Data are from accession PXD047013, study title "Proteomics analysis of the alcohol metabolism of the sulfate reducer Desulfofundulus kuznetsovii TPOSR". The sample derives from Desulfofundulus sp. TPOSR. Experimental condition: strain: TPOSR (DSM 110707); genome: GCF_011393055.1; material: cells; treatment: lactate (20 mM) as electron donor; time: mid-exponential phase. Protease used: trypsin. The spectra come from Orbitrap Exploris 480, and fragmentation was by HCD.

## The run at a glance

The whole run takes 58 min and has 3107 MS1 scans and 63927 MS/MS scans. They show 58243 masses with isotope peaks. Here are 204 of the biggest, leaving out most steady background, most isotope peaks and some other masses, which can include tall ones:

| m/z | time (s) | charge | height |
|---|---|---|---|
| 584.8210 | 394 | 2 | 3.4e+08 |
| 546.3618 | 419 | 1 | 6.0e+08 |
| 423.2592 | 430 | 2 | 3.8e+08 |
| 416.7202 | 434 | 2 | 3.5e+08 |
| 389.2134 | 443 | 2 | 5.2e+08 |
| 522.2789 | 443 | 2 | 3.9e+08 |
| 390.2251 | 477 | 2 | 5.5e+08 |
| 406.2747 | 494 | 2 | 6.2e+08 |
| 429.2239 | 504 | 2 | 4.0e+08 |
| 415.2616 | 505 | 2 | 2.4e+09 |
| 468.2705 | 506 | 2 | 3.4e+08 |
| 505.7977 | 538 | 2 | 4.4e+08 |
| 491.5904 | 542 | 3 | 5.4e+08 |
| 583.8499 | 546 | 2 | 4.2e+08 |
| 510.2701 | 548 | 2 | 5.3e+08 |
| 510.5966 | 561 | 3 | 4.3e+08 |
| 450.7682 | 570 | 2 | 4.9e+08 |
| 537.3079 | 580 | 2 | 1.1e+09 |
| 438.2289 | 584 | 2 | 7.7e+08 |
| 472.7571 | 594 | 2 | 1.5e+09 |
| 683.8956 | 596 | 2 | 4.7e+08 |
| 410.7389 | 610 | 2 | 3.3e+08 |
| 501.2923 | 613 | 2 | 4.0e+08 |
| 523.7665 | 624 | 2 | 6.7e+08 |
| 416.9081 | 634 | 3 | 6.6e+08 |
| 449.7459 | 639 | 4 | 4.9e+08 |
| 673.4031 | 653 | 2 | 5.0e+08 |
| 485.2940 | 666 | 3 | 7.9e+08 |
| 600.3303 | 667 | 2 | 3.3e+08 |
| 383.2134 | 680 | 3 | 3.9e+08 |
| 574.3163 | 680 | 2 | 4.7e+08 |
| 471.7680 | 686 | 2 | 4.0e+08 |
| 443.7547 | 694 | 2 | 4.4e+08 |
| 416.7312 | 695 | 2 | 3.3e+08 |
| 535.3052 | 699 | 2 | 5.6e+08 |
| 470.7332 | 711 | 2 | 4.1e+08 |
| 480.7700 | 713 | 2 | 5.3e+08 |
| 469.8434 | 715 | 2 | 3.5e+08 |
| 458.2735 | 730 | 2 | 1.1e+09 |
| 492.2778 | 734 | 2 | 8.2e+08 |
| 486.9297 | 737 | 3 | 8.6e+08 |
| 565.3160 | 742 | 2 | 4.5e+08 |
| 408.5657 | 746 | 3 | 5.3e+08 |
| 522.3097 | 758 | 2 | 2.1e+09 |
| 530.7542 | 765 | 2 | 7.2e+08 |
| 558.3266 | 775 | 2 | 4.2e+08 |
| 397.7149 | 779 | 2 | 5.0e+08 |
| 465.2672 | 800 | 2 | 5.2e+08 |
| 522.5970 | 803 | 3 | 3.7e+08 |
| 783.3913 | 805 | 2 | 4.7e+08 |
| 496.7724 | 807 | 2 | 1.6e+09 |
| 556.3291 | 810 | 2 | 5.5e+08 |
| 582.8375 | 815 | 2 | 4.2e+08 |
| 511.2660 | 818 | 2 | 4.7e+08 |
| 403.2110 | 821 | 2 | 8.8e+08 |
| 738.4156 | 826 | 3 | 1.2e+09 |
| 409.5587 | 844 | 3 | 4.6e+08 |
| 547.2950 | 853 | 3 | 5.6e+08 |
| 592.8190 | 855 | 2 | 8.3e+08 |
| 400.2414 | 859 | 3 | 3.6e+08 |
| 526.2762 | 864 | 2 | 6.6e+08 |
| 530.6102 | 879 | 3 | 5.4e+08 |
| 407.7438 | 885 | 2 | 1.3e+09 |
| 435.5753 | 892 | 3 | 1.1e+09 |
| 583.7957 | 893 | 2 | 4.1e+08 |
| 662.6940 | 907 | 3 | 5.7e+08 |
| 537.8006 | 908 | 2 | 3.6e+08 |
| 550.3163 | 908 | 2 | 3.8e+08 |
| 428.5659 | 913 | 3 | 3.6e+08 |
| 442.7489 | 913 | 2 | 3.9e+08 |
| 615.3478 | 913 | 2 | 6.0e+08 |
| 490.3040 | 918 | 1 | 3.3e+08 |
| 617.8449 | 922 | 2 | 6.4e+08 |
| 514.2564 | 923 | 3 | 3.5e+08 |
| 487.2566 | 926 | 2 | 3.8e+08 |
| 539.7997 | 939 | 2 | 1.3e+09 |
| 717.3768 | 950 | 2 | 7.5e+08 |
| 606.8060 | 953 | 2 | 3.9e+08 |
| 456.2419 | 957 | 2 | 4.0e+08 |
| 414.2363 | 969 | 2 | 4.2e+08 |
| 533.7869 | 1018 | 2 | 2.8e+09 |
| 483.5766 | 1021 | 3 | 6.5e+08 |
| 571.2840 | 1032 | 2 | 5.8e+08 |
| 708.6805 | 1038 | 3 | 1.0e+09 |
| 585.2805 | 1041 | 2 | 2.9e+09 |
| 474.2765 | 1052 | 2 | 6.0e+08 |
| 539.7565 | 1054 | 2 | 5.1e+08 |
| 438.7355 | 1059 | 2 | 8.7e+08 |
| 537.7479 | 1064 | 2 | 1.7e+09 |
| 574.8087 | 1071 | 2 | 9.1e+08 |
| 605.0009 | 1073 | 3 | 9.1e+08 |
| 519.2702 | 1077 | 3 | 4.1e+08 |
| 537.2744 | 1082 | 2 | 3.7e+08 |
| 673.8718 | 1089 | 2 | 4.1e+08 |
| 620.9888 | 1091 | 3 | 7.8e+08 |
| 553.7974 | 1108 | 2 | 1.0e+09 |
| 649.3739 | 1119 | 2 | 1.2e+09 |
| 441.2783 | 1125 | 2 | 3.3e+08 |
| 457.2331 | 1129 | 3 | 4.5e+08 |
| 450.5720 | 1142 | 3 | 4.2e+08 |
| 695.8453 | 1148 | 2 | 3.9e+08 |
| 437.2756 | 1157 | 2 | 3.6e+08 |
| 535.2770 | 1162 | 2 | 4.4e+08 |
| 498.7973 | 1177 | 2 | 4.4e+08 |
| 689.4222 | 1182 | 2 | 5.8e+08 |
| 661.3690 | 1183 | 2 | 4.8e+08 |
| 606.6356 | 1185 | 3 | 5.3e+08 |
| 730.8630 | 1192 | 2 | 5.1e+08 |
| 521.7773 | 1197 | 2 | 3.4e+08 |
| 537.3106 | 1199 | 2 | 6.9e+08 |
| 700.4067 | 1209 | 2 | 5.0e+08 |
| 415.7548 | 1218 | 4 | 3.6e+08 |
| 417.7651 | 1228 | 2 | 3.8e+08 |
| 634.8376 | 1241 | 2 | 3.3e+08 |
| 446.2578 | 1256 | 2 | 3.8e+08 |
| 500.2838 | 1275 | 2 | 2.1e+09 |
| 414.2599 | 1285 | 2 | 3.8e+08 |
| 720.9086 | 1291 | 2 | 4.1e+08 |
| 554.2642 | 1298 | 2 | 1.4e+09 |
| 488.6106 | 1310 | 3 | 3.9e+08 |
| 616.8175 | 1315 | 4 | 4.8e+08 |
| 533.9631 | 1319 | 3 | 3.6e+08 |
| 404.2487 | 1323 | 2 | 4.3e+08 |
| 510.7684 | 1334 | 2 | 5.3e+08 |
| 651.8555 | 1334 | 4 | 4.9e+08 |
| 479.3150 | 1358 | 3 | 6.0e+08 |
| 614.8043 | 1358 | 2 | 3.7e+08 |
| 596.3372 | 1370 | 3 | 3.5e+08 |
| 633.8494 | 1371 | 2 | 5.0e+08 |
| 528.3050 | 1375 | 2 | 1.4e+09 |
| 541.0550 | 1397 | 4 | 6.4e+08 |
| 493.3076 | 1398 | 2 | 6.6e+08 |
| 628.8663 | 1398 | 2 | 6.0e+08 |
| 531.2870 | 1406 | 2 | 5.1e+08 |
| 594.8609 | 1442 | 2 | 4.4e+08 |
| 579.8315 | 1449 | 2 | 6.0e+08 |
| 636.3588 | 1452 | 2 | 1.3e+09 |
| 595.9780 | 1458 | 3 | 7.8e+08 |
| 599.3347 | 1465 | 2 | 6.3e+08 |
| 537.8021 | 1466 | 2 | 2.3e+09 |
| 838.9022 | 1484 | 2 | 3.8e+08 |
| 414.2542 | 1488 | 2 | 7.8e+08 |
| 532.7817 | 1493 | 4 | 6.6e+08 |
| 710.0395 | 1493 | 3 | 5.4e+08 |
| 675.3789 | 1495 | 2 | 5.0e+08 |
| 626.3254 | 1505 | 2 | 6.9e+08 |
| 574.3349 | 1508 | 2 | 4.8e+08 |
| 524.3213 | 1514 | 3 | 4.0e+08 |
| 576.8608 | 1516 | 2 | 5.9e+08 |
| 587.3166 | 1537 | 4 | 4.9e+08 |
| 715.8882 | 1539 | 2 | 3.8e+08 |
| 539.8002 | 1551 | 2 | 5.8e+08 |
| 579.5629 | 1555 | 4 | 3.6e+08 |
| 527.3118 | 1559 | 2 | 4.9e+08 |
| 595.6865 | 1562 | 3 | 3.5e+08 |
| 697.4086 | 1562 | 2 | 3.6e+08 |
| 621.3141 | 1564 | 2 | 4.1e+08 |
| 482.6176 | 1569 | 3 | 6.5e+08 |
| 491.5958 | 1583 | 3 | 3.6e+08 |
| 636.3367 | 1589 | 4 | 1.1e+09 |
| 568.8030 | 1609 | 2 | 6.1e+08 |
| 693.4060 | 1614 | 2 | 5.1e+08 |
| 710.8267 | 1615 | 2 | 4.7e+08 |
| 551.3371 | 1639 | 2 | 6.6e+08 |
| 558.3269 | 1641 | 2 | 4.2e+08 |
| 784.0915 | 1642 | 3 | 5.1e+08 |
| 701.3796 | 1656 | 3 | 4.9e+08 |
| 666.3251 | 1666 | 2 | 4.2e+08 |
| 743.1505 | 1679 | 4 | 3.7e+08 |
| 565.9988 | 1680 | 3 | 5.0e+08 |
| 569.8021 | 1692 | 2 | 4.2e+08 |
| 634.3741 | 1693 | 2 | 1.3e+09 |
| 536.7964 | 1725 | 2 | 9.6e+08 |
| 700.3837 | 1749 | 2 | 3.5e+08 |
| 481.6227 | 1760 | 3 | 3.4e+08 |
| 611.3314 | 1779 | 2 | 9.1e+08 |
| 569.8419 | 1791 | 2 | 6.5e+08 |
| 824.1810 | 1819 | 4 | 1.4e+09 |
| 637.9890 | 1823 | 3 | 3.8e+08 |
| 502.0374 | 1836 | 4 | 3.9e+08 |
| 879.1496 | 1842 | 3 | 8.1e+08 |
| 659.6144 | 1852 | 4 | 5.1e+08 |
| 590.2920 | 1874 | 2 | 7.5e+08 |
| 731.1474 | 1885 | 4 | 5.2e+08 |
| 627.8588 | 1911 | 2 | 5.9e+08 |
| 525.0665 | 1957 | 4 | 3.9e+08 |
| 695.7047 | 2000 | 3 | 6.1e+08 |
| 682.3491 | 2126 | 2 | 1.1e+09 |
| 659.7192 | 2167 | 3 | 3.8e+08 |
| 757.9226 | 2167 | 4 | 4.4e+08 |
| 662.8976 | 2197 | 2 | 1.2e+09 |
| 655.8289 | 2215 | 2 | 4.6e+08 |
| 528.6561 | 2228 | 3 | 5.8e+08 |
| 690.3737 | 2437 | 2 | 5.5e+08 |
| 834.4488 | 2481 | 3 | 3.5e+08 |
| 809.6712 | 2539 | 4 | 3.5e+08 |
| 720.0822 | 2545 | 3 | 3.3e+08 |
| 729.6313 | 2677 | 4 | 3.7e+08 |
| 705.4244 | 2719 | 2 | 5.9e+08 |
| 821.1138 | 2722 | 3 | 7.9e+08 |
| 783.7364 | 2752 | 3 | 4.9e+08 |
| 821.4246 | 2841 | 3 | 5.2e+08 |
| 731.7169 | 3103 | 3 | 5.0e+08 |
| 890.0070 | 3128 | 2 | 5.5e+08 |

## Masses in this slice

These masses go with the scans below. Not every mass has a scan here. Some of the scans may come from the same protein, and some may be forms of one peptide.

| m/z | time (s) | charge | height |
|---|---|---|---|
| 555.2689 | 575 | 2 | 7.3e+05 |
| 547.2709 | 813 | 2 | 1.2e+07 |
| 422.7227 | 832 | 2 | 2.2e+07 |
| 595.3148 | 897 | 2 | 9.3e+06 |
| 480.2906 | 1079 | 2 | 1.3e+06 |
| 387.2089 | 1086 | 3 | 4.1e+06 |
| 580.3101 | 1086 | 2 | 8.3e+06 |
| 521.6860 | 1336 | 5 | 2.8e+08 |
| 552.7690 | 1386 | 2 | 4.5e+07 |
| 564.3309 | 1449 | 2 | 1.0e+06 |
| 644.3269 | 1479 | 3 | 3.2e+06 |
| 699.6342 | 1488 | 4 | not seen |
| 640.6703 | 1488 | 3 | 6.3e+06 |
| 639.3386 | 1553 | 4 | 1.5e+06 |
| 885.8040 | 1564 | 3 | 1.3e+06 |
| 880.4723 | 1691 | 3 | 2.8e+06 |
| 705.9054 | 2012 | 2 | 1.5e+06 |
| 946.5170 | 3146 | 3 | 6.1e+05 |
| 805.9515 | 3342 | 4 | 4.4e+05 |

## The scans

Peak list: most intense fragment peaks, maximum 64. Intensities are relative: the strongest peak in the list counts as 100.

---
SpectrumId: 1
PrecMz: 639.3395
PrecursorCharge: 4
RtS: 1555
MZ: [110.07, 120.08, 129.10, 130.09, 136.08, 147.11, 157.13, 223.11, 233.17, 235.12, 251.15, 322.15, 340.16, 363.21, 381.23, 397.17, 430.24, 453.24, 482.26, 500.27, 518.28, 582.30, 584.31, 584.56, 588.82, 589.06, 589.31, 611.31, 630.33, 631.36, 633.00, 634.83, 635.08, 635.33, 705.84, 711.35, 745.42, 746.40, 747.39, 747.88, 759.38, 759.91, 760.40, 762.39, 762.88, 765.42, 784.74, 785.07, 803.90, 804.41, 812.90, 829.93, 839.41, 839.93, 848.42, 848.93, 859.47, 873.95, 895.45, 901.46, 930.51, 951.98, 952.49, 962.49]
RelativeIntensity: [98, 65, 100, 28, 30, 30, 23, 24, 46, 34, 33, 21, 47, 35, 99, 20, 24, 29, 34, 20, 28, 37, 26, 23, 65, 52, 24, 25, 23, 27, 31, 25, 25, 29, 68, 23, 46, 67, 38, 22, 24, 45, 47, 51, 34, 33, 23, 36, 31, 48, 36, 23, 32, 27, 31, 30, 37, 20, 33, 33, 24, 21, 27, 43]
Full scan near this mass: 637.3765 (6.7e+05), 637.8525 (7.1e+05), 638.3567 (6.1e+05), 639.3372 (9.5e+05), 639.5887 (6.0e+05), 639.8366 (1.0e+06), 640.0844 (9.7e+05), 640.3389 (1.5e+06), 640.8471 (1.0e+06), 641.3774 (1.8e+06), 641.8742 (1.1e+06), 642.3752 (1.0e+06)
Fragment assignments:
110.07,imm(H)
129.10,y1-H2O+
130.09,y1-NH3+
147.11,y1+
235.12,int. HP
251.15,int. HL
322.15,b3-H2O+
340.16,b3+
363.21,y3-H2O+
381.23,y3+
430.24,y7++
453.24,b4+
500.27,y4-H2O+
518.28,y4+
631.36,y5+
634.83,precursor-H2O++++
635.08,precursor-NH3++++
635.33,precursor-NH3++++ isotope
705.84,b13++
746.40,y6+
762.39,b14++
765.42,b7+
784.74,y21+++
785.07,y21+++ isotope
803.90,b15-H2O++
804.41,b15-NH3++
812.90,b15++
829.93,y15++
839.41,b16-H2O++
839.93,b16-NH3++
848.42,b16++
859.47,y7+
895.45,y16++
930.51,y8+
962.49,b18++
Best hit: TTHLAQLMGDRGEITALDIHPHK, probability 99%
Protein: 16S rRNA (cytosine(967)-C(5))-methyltransferase (SAMN02745219_00466, A0A1M6BPI7, Desulfofundulus thermosubterraneus)

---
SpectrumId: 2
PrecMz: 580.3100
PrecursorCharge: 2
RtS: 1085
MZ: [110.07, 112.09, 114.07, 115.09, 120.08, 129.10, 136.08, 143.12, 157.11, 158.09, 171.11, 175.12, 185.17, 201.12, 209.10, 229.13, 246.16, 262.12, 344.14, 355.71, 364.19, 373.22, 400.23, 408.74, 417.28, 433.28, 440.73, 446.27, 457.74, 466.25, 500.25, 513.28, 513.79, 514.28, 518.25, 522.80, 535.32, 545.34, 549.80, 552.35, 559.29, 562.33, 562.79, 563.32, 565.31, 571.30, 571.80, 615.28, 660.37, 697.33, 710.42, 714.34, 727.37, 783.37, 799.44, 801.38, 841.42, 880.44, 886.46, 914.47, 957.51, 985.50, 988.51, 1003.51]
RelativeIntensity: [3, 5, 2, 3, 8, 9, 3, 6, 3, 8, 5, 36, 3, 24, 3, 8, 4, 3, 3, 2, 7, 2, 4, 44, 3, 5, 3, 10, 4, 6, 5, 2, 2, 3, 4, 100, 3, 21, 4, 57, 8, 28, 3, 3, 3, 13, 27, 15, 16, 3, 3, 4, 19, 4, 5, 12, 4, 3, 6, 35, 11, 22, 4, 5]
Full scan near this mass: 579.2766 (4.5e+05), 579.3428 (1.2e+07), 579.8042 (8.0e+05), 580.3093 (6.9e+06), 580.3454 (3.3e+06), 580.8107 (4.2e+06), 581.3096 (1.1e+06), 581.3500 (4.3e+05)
Fragment assignments:
112.09,imm(R-NH3)
157.11,y1-H2O+
158.09,y1-NH3+
175.12,y1+
201.12,a2+
229.13,y2-NH3+
246.16,y2+
344.14,b3+
400.23,y7-NH3++
408.74,y7++
446.27,y4+
457.74,b8++
466.25,y8++
500.25,b4+
513.79,y9-H2O++
514.28,y9-NH3++
522.80,y9++
545.34,y5+
571.30,precursor-H2O++
571.80,precursor-NH3++
615.28,b5+
660.37,y6+
714.34,b6+
783.37,b7-H2O+
799.44,y7-NH3+
801.38,b7+
886.46,a8+
914.47,b8+
957.51,a9+
985.50,b9+
Best hit: DLDRDVSLAR, probability 99%
Protein: Pantothenate synthetase (panC, A0A1M6DZG7, Desulfofundulus thermosubterraneus)

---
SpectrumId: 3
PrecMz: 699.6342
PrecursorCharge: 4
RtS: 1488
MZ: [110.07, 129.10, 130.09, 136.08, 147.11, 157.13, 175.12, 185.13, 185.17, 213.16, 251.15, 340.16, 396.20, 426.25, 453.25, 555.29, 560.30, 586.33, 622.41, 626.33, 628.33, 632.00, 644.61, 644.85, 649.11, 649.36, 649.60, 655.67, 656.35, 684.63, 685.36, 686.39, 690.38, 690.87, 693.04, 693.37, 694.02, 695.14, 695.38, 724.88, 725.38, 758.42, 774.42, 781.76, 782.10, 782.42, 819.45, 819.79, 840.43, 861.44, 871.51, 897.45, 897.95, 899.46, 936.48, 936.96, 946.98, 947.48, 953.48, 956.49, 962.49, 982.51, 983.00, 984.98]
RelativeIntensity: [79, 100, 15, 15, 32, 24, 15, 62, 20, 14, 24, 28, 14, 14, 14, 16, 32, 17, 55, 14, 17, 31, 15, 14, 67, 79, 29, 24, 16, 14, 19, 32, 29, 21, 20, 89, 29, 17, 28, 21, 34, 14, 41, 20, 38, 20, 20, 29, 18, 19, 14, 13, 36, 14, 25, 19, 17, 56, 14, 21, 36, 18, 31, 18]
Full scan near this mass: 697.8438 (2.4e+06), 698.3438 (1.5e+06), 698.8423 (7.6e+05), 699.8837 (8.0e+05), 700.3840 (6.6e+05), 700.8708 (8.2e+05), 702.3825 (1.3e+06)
Fragment assignments:
110.07,imm(H)
129.10,y1-H2O+
130.09,y1-NH3+
147.11,y1+
340.16,b3+
453.25,b4+
622.41,y5+
695.14,precursor-H2O++++
695.38,precursor-NH3++++
725.38,b20+++
781.76,y21+++
782.10,y21+++ isotope
819.45,y22+++
936.48,b9-NH3+
953.48,b9+
962.49,b18++
Best hit: TTHLAQLMGDRGEITALDIHPHKIK, probability 35%; else other, probability 65%
Protein: 16S rRNA (cytosine(967)-C(5))-methyltransferase (SAMN02745219_00466, A0A1M6BPI7, Desulfofundulus thermosubterraneus), if the peptide is right

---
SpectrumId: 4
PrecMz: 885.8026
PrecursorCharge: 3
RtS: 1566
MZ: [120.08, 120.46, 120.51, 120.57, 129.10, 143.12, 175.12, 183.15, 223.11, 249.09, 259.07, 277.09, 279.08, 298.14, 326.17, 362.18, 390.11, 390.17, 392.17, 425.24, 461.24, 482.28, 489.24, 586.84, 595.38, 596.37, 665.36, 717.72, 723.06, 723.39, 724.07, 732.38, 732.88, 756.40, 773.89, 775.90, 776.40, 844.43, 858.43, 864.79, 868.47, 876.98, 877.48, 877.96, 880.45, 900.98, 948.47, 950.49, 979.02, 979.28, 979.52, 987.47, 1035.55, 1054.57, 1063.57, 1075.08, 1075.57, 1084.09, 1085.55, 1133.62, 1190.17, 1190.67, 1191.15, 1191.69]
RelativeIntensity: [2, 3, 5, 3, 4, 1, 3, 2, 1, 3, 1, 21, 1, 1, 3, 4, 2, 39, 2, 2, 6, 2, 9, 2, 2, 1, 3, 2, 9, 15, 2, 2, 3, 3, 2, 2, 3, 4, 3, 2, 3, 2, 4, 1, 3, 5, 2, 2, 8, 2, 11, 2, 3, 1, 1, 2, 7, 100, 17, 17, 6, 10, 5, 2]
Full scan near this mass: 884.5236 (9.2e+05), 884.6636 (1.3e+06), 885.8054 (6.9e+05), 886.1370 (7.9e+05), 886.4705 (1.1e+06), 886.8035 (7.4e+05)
Fragment assignments: none made
Best hit: not identified

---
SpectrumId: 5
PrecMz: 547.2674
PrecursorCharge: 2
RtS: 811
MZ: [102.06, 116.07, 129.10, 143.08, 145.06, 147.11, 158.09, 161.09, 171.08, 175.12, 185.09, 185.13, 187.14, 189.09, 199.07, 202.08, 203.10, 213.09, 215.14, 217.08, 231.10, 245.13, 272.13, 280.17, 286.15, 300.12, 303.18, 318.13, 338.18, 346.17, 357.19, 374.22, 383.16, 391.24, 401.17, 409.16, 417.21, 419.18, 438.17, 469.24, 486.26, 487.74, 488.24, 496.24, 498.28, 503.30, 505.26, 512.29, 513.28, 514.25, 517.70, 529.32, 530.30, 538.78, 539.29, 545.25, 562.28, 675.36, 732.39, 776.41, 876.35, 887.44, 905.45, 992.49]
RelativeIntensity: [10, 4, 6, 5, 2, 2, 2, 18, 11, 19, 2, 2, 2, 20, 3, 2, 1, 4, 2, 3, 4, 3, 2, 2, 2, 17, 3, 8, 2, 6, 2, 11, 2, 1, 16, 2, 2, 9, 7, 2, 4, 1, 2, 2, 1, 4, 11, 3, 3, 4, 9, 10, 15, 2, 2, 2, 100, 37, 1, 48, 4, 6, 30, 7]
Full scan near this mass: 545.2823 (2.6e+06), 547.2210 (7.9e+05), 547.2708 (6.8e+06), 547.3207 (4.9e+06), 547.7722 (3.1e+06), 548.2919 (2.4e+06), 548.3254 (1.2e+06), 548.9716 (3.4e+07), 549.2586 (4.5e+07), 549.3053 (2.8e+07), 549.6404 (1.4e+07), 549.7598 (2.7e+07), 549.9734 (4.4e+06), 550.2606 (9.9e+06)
Fragment assignments:
102.06,imm(E)
158.09,y1-NH3+
161.09,a2+
171.08,b2-H2O+
175.12,y1+
187.14,int. TI-CO
189.09,b2+
199.07,int. SE-H2O
203.10,int. ET-CO
213.09,int. ET-H2O
215.14,int. TI
217.08,int. SE
231.10,int. ET
300.12,b3-H2O+
303.18,y2+
318.13,b3+
338.18,y6++
357.19,y3-NH3+
374.22,y3+
401.17,b4-H2O+
419.18,b4+
487.74,y9-H2O++
488.24,y9-NH3++
505.26,y4+
514.25,b5-H2O+
545.25,y5-NH3+
562.28,y5+
675.36,y6+
776.41,y7+
887.44,y8-H2O+
905.45,y8+
992.49,y9+
Best hit: TSETIGMAQR, probability 90%
Protein: Indolepyruvate ferredoxin oxidoreductase beta subunit (SAMN02745219_00226, A0A1M6API0, Desulfofundulus thermosubterraneus)

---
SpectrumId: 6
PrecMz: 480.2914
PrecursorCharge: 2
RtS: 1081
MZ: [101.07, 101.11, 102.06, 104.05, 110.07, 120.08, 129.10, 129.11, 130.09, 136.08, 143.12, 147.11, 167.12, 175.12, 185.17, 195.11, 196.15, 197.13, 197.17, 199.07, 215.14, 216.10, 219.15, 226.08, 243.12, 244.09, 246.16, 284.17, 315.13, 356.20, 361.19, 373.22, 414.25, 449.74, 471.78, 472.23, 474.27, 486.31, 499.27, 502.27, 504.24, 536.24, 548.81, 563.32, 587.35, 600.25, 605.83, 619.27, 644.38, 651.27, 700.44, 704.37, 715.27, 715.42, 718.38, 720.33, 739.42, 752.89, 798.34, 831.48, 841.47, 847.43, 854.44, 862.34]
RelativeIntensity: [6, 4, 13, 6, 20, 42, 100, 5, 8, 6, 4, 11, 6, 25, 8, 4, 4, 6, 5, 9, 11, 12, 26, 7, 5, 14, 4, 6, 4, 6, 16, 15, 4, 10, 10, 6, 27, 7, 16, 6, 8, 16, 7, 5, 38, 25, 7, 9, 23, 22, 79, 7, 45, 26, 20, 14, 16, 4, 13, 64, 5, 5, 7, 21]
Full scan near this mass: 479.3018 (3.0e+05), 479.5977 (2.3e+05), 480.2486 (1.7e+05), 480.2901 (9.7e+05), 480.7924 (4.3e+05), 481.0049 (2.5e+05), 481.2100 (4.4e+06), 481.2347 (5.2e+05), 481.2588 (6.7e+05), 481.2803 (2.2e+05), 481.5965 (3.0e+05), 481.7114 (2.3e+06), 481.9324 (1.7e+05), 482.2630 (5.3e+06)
Fragment assignments:
101.11,imm(K)
104.05,imm(M)
129.11,imm(R)
175.12,y1+
243.12,b2-NH3+
356.20,b3-NH3+
373.22,b3+
471.78,precursor-NH3++
474.27,b4+
486.31,y4+
587.35,b5+
700.44,y6+
Best hit: MKITLTPR, probability 90%; else KMITLTPR, probability 5%
The order of two neighbouring residues is in doubt.
Protein: LexA repressor (lexA, A0A6N7IS63, Desulfofundulus thermobenzoicus)

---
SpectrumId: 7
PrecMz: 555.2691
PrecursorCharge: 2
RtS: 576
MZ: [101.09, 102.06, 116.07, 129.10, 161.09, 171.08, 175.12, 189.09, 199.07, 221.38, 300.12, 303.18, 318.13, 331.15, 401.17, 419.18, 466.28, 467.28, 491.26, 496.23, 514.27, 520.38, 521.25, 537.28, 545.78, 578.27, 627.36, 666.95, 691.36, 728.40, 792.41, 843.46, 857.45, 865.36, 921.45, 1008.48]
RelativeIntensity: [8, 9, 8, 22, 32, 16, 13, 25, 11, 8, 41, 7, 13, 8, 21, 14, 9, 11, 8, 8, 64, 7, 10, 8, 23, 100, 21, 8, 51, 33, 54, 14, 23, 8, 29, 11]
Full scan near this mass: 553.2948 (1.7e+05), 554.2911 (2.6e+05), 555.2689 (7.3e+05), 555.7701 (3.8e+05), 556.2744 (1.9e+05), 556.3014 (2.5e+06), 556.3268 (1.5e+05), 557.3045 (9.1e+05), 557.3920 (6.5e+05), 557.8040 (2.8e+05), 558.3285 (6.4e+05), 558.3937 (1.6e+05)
Relative to scan 5, the neutral mass is about 16.00 Da heavier. The peaks in common include scan 5's b2+, b3+, b4+, y1+ and y2+. Shifted by that mass: that scan's y4+ to 521.25, y5+ to 578.27, y6+ to 691.36, y7+ to 792.41, y8+ to 921.45.
Fragment assignments:
102.06,imm(E)
161.09,a2+
171.08,b2-H2O+
175.12,y1+
189.09,b2+
300.12,b3-H2O+
303.18,y2+
318.13,b3+
401.17,b4-H2O+
419.18,b4+
496.23,y9-NH3++
514.27,y5-CH4SO+
521.25,y4+
578.27,y5+
627.36,y6-CH4SO+
691.36,y6+
728.40,y7-CH4SO+
792.41,y7+
857.45,y8-CH4SO+
921.45,y8+
1008.48,y9+
Best hit: TSETIGM[+15.9949]AQR, probability 99%
Protein: Indolepyruvate ferredoxin oxidoreductase beta subunit (SAMN02745219_00226, A0A1M6API0, Desulfofundulus thermosubterraneus)

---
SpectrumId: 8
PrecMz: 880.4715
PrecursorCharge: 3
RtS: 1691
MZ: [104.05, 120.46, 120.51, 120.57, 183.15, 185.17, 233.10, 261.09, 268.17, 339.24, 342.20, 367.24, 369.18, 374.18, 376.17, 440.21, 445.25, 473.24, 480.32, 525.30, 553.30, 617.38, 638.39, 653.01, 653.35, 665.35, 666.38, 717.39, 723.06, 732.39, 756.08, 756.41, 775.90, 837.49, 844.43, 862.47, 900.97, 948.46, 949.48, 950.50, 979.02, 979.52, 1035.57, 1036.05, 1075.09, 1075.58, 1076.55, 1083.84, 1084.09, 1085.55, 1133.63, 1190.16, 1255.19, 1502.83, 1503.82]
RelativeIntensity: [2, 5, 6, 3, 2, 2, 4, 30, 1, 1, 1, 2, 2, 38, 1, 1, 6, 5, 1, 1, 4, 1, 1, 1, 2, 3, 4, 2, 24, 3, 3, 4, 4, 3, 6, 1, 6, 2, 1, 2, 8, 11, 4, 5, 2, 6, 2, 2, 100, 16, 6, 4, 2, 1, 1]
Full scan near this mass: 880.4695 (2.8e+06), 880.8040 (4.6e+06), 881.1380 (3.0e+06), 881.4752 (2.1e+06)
Fragment assignments: none made
Best hit: unidentified

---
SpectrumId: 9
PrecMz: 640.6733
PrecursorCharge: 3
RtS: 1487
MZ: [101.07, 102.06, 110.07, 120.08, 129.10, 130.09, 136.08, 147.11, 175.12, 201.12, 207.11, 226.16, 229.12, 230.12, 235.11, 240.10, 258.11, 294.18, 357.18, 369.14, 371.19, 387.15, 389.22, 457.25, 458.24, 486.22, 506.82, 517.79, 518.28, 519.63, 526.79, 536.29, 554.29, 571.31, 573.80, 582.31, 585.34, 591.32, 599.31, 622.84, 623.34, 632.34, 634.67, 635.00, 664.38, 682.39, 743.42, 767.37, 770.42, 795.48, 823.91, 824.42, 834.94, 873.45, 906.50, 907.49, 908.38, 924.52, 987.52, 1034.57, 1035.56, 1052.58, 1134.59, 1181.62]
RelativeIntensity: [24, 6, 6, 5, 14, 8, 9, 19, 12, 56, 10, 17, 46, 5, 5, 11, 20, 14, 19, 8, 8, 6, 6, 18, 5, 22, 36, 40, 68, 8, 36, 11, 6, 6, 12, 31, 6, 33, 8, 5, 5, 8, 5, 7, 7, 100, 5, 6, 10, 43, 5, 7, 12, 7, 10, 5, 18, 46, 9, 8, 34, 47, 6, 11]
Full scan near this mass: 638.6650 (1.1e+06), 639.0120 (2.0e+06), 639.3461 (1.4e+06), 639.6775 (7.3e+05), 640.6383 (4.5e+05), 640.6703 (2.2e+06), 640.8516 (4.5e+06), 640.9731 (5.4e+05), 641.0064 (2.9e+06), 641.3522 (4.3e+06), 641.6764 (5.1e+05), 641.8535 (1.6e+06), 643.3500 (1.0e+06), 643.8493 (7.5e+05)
Fragment assignments:
102.06,imm(E)
136.08,imm(Y)
175.12,y1+
207.11,a2+
235.11,b2+
506.82,y9++
519.63,y14+++
634.67,precursor-H2O+++
635.00,precursor-NH3+++
767.37,b14++
770.42,y14-NH3++
823.91,b15++
824.42,b15++ isotope
834.94,y15-NH3++
873.45,b16++
908.38,b8+
Best hit: AYESGERDAGRLVELVR, probability 90%
Protein: Pantothenate synthetase (panC, A0A1M6DZG7, Desulfofundulus thermosubterraneus)

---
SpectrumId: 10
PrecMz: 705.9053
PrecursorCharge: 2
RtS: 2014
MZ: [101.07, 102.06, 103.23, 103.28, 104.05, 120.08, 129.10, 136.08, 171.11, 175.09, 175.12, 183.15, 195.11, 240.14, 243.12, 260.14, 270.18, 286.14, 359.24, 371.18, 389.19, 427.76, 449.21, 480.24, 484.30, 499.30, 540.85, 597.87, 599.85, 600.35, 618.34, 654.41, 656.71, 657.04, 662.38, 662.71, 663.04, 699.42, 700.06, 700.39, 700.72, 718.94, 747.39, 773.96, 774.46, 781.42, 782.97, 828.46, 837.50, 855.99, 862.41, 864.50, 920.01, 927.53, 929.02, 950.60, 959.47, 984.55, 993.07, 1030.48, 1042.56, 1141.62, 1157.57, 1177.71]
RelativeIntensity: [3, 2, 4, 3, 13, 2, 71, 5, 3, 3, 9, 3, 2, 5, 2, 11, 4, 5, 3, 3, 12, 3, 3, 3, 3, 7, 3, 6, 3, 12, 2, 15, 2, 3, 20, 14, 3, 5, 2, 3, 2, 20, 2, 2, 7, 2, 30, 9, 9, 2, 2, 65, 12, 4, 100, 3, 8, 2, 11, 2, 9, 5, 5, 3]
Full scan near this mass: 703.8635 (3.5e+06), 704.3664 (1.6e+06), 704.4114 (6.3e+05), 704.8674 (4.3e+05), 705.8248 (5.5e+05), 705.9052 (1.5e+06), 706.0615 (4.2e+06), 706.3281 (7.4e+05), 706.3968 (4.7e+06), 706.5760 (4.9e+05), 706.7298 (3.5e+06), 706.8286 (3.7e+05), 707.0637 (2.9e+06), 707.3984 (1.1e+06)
Fragment assignments: none made
Best hit: unknown

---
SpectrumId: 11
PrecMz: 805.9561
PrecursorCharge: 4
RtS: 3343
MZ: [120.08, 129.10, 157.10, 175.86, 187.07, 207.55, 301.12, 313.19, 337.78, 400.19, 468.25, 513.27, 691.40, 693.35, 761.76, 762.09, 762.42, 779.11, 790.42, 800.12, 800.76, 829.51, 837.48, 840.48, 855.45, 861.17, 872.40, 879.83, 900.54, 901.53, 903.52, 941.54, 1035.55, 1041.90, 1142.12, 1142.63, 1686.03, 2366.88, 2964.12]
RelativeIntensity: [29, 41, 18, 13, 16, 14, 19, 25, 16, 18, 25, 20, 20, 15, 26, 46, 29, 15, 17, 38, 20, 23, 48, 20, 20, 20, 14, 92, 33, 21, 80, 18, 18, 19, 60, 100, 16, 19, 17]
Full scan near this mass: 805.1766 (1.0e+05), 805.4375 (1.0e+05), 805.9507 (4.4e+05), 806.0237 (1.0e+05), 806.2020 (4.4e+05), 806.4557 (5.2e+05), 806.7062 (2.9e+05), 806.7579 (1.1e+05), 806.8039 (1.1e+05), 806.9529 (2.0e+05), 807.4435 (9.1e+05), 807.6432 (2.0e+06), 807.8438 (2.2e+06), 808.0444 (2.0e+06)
Fragment assignments:
120.08,imm(F)
129.10,a2+
157.10,b2+
187.07,int. GE
301.12,int. GEN
313.19,int. LAGA
400.19,b4+
513.27,b5+
761.76,y22+++
762.09,y22+++ isotope
829.51,y8+
879.83,y26+++
900.54,y9+
903.52,y27+++
1142.12,y22++
1142.63,y11+
Best hit: VGENLAGALIPDGRADVLLGFELAEAARALAK, probability 90%
Protein: Indolepyruvate ferredoxin oxidoreductase beta subunit (SAMN02745219_00226, A0A1M6API0, Desulfofundulus thermosubterraneus)

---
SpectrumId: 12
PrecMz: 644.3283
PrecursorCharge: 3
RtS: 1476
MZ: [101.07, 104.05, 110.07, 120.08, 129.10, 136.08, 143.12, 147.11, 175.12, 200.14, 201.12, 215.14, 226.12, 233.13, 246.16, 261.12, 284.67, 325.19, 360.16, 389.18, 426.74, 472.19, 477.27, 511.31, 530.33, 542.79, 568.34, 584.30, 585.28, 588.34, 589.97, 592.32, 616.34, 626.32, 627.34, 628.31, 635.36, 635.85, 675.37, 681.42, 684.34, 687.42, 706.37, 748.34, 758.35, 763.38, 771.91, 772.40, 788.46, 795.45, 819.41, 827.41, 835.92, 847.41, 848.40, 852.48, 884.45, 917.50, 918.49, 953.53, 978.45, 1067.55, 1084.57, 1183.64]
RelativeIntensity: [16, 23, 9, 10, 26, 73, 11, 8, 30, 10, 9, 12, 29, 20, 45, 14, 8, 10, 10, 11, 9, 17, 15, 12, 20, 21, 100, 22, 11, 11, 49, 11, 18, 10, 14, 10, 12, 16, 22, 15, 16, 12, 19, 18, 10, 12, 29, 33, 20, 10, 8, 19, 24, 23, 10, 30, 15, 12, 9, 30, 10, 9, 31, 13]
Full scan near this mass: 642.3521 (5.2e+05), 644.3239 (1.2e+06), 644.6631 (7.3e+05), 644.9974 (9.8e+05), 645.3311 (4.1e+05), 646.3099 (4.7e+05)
Fragment assignments:
101.07,imm(Q)
104.05,imm(M)
110.07,imm(H)
129.10,y1-H2O+
136.08,imm(Y)
147.11,y1+
226.12,int. PQ
233.13,a2+
261.12,b2+
284.67,y5++
360.16,int. MDI
389.18,b3+
426.74,y8++
472.19,int. PQMD
477.27,y9++
511.31,y4+
542.79,y10++
568.34,y5+
589.97,y16+++
592.32,y11++
681.42,y6+
684.34,int. PQMDIV
706.37,y13++
748.34,b6+
763.38,y14-NH3++
771.91,y14++
772.40,y14++ isotope
795.45,y7+
819.41,a7+
827.41,y15-NH3++
835.92,y15++
847.41,b7+
852.48,y8+
884.45,y16++
953.53,y9+
978.45,b8+
1067.55,y10-NH3+
1084.57,y10+
1183.64,y11+
Best hit: YPQMDIVMTGNIGAHRK, probability 75%; else other, probability 25%

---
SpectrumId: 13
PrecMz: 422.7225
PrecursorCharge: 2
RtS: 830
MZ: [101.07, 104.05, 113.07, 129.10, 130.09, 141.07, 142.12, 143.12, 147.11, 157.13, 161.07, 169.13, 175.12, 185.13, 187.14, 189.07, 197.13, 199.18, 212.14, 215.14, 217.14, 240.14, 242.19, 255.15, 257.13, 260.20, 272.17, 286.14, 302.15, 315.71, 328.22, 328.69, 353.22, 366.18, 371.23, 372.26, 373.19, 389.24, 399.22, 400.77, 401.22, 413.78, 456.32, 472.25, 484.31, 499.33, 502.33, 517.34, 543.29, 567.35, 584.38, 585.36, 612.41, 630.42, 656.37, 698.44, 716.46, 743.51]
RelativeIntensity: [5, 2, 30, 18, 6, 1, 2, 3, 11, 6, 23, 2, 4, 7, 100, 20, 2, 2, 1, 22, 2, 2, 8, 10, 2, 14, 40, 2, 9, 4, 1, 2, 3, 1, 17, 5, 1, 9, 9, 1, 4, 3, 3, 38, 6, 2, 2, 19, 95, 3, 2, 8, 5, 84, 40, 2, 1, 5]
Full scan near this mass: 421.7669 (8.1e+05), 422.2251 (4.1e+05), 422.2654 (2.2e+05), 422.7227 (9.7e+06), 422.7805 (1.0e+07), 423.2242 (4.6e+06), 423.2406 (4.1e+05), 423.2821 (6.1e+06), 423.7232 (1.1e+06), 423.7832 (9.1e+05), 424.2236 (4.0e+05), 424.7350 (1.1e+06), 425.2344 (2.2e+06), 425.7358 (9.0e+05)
Fragment assignments:
104.05,imm(M)
161.07,a2+
175.12,y1+
189.07,b2+
255.15,y2-NH3+
272.17,y2+
302.15,b3+
328.69,y6++
373.19,b4+
401.22,y3+
472.25,y4+
543.29,y5+
656.37,y6+
Best hit: GMIAAEPR, probability 99%
Protein: Pantothenate synthetase (panC, A0A1M6DZG7, Desulfofundulus thermosubterraneus)

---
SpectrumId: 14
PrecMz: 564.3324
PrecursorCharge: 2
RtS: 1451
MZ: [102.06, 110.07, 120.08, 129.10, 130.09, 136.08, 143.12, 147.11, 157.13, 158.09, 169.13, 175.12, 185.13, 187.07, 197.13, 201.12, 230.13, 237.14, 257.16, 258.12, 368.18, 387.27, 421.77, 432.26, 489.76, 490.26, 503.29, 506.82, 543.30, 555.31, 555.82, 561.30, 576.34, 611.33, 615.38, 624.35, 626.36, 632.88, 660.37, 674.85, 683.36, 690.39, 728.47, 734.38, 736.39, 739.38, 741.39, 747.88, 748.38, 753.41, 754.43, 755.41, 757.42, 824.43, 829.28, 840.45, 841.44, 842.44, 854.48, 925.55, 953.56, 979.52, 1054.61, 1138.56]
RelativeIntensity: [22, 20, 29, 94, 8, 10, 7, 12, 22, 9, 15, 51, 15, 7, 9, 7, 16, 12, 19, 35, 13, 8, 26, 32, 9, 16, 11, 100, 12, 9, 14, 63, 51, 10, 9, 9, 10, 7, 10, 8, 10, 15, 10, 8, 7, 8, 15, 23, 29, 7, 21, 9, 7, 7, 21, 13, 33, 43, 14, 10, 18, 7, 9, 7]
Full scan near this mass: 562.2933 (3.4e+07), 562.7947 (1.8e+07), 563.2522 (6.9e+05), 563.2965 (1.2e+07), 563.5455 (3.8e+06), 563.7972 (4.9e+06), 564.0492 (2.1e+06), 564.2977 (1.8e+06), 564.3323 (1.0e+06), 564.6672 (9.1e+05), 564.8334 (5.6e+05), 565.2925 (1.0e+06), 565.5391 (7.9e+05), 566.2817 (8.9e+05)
Fragment assignments:
102.06,imm(E)
158.09,y1-NH3+
175.12,y1+
187.07,b2+
257.16,y2-NH3+
387.27,y3+
506.82,y9++
555.82,precursor-NH3++
615.38,y5+
728.47,y6+
741.39,b7+
854.48,b8+
925.55,a9+
953.56,b9+
Best hit: DAGRLVELVR, probability 95%
Protein: Pantothenate synthetase (panC, A0A1M6DZG7, Desulfofundulus thermosubterraneus)

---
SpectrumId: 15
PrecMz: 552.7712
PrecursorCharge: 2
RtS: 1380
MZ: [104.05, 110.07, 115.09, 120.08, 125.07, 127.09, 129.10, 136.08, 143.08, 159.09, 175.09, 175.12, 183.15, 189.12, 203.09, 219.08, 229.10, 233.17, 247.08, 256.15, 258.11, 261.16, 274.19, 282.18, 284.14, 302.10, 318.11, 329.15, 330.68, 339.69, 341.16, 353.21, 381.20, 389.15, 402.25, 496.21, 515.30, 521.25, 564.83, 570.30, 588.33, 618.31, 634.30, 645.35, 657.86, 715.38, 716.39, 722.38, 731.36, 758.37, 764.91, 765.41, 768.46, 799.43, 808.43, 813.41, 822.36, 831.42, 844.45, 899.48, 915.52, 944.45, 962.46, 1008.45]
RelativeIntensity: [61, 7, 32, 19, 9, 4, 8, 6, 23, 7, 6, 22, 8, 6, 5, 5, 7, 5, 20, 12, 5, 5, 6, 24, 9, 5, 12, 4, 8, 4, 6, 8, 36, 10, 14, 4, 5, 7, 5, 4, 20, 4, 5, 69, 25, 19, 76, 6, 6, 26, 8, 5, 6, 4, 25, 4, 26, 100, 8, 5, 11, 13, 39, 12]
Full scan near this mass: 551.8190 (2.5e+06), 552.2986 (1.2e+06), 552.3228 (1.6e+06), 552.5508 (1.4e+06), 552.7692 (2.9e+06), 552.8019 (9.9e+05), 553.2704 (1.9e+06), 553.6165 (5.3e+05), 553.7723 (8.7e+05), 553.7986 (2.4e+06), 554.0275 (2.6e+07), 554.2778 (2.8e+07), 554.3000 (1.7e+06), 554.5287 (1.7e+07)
Fragment assignments:
104.05,imm(M)
115.09,a2+
125.07,b2-H2O+
143.08,b2+
159.09,imm(W)
175.09,int. AM-CO
175.12,y1+
203.09,int. AM
219.08,int. MD-CO
247.08,int. MD
274.19,y2+
318.11,int. AMD
389.15,b4+
402.25,y3+
588.33,y4+
645.35,y5+
716.39,y6+
813.41,y7-H2O+
831.42,y7+
944.45,y8-H2O+
962.46,y8+
Best hit: AAMDAGWQVR, probability 99%
Protein: Indolepyruvate ferredoxin oxidoreductase beta subunit (SAMN02745219_00226, A0A1M6API0, Desulfofundulus thermosubterraneus)

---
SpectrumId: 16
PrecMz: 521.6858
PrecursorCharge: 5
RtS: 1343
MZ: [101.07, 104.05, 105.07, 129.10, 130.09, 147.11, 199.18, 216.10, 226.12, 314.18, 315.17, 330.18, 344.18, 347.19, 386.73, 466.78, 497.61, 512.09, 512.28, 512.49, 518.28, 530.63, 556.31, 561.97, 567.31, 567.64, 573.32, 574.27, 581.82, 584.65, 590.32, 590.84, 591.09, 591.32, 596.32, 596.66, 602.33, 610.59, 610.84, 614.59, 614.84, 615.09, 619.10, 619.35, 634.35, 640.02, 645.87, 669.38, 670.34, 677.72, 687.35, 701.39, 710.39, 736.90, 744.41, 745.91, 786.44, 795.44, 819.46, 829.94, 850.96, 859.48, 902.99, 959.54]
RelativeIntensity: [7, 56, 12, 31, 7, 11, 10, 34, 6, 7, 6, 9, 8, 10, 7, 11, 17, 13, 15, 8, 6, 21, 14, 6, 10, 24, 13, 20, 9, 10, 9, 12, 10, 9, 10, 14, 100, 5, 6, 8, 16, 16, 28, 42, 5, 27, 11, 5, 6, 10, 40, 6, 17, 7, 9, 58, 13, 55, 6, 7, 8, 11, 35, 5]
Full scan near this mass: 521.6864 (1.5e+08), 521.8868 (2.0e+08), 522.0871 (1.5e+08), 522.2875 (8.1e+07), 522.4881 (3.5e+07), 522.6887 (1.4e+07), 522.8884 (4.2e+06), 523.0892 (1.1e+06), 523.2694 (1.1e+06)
Fragment assignments: none made
Best hit: unknown

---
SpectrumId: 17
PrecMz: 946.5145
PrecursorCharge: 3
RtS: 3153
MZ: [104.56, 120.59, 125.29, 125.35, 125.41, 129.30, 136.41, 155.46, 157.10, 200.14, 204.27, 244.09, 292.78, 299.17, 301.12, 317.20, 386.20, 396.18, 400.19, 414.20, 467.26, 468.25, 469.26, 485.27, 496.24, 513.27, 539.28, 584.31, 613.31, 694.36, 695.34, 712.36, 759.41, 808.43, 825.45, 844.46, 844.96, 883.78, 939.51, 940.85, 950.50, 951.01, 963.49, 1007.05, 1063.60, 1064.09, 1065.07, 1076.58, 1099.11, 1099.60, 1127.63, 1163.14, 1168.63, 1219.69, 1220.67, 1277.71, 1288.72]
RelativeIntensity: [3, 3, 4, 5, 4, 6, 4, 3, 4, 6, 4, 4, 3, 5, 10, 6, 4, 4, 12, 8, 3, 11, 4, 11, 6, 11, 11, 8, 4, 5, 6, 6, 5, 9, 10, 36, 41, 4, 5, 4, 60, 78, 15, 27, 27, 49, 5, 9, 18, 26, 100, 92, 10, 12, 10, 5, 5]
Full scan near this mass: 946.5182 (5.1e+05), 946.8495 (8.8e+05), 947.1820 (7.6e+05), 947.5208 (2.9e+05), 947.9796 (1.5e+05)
Relative to scan 11, this peptide measures about 383.27 Da lighter. The peaks in common include scan 11's b2+, b4+ and b5+. Moved by the same mass, divided by the ion's charge: that scan's y22++ to 950.50 (y18++ here).
Fragment assignments:
157.10,b2+
244.09,int. EN
299.17,int. NLA
301.12,int. GEN
317.20,y3+
400.19,b4+
414.20,int. GENL
496.24,b5-NH3+
513.27,b5+
584.31,b6+
694.36,b8-H2O+
695.34,b8-NH3+
712.36,b8+
759.41,y7+
808.43,b9-NH3+
825.45,b9+
844.46,y16++
844.96,y16++ isotope
940.85,precursor-NH3+++
950.50,y18++
951.01,y18++ isotope
963.49,y9+
1007.05,y19++
1063.60,y20++
1076.58,y10+
1099.11,y21++
1127.63,y22++
1163.14,y23++
1219.69,y24++
1288.72,y12+
Best hit: VGENLAGALIPDGRADVLLGFELAEAAR, probability 99%
Protein: Indolepyruvate ferredoxin oxidoreductase beta subunit (SAMN02745219_00226, A0A1M6API0, Desulfofundulus thermosubterraneus)

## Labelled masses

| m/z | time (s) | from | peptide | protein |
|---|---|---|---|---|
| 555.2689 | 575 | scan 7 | TSETIGM[+15.9949]AQR | Indolepyruvate ferredoxin oxidoreductase beta subunit (A0A1M6API0) |
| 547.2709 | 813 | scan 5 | TSETIGMAQR | Indolepyruvate ferredoxin oxidoreductase beta subunit (A0A1M6API0) |
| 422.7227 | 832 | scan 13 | GMIAAEPR | panC |
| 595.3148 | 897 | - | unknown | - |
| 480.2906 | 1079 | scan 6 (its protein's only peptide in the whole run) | MKITLTPR | lexA (rests on one peptide) |
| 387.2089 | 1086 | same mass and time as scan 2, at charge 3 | DLDRDVSLAR | panC |
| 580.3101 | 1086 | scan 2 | DLDRDVSLAR | panC |
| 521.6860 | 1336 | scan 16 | unknown | - |
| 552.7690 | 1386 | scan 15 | AAMDAGWQVR | Indolepyruvate ferredoxin oxidoreductase beta subunit (A0A1M6API0) |
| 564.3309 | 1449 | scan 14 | DAGRLVELVR | panC |
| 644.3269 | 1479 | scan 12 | YPQMDIVMTGNIGAHRK (uncertain) | - |
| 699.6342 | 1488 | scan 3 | TTHLAQLMGDRGEITALDIHPHKIK (only a guess) | 16S rRNA (cytosine(967)-C(5))-methyltransferase (A0A1M6BPI7), if the peptide is right |
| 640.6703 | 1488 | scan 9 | AYESGERDAGRLVELVR | panC |
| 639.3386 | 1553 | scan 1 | TTHLAQLMGDRGEITALDIHPHK | 16S rRNA (cytosine(967)-C(5))-methyltransferase (A0A1M6BPI7) |
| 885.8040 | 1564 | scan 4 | unknown | - |
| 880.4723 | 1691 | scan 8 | unknown | - |
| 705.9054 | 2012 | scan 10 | unknown | - |
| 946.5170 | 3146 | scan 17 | VGENLAGALIPDGRADVLLGFELAEAAR | Indolepyruvate ferredoxin oxidoreductase beta subunit (A0A1M6API0) |
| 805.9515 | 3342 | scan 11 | VGENLAGALIPDGRADVLLGFELAEAARALAK | Indolepyruvate ferredoxin oxidoreductase beta subunit (A0A1M6API0) |

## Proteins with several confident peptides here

- Scans 2, 9, 13 and 14: 4 peptides of Pantothenate synthetase (panC, A0A1M6DZG7, Desulfofundulus thermosubterraneus). These scans cover residues 74-83 and 212-236 of its 286 residues.
- Scans 5, 7, 11, 15 and 17: 4 peptides of Indolepyruvate ferredoxin oxidoreductase beta subunit (SAMN02745219_00226, A0A1M6API0, Desulfofundulus thermosubterraneus). These scans cover residues 25-44 and 54-85 of its 196 residues.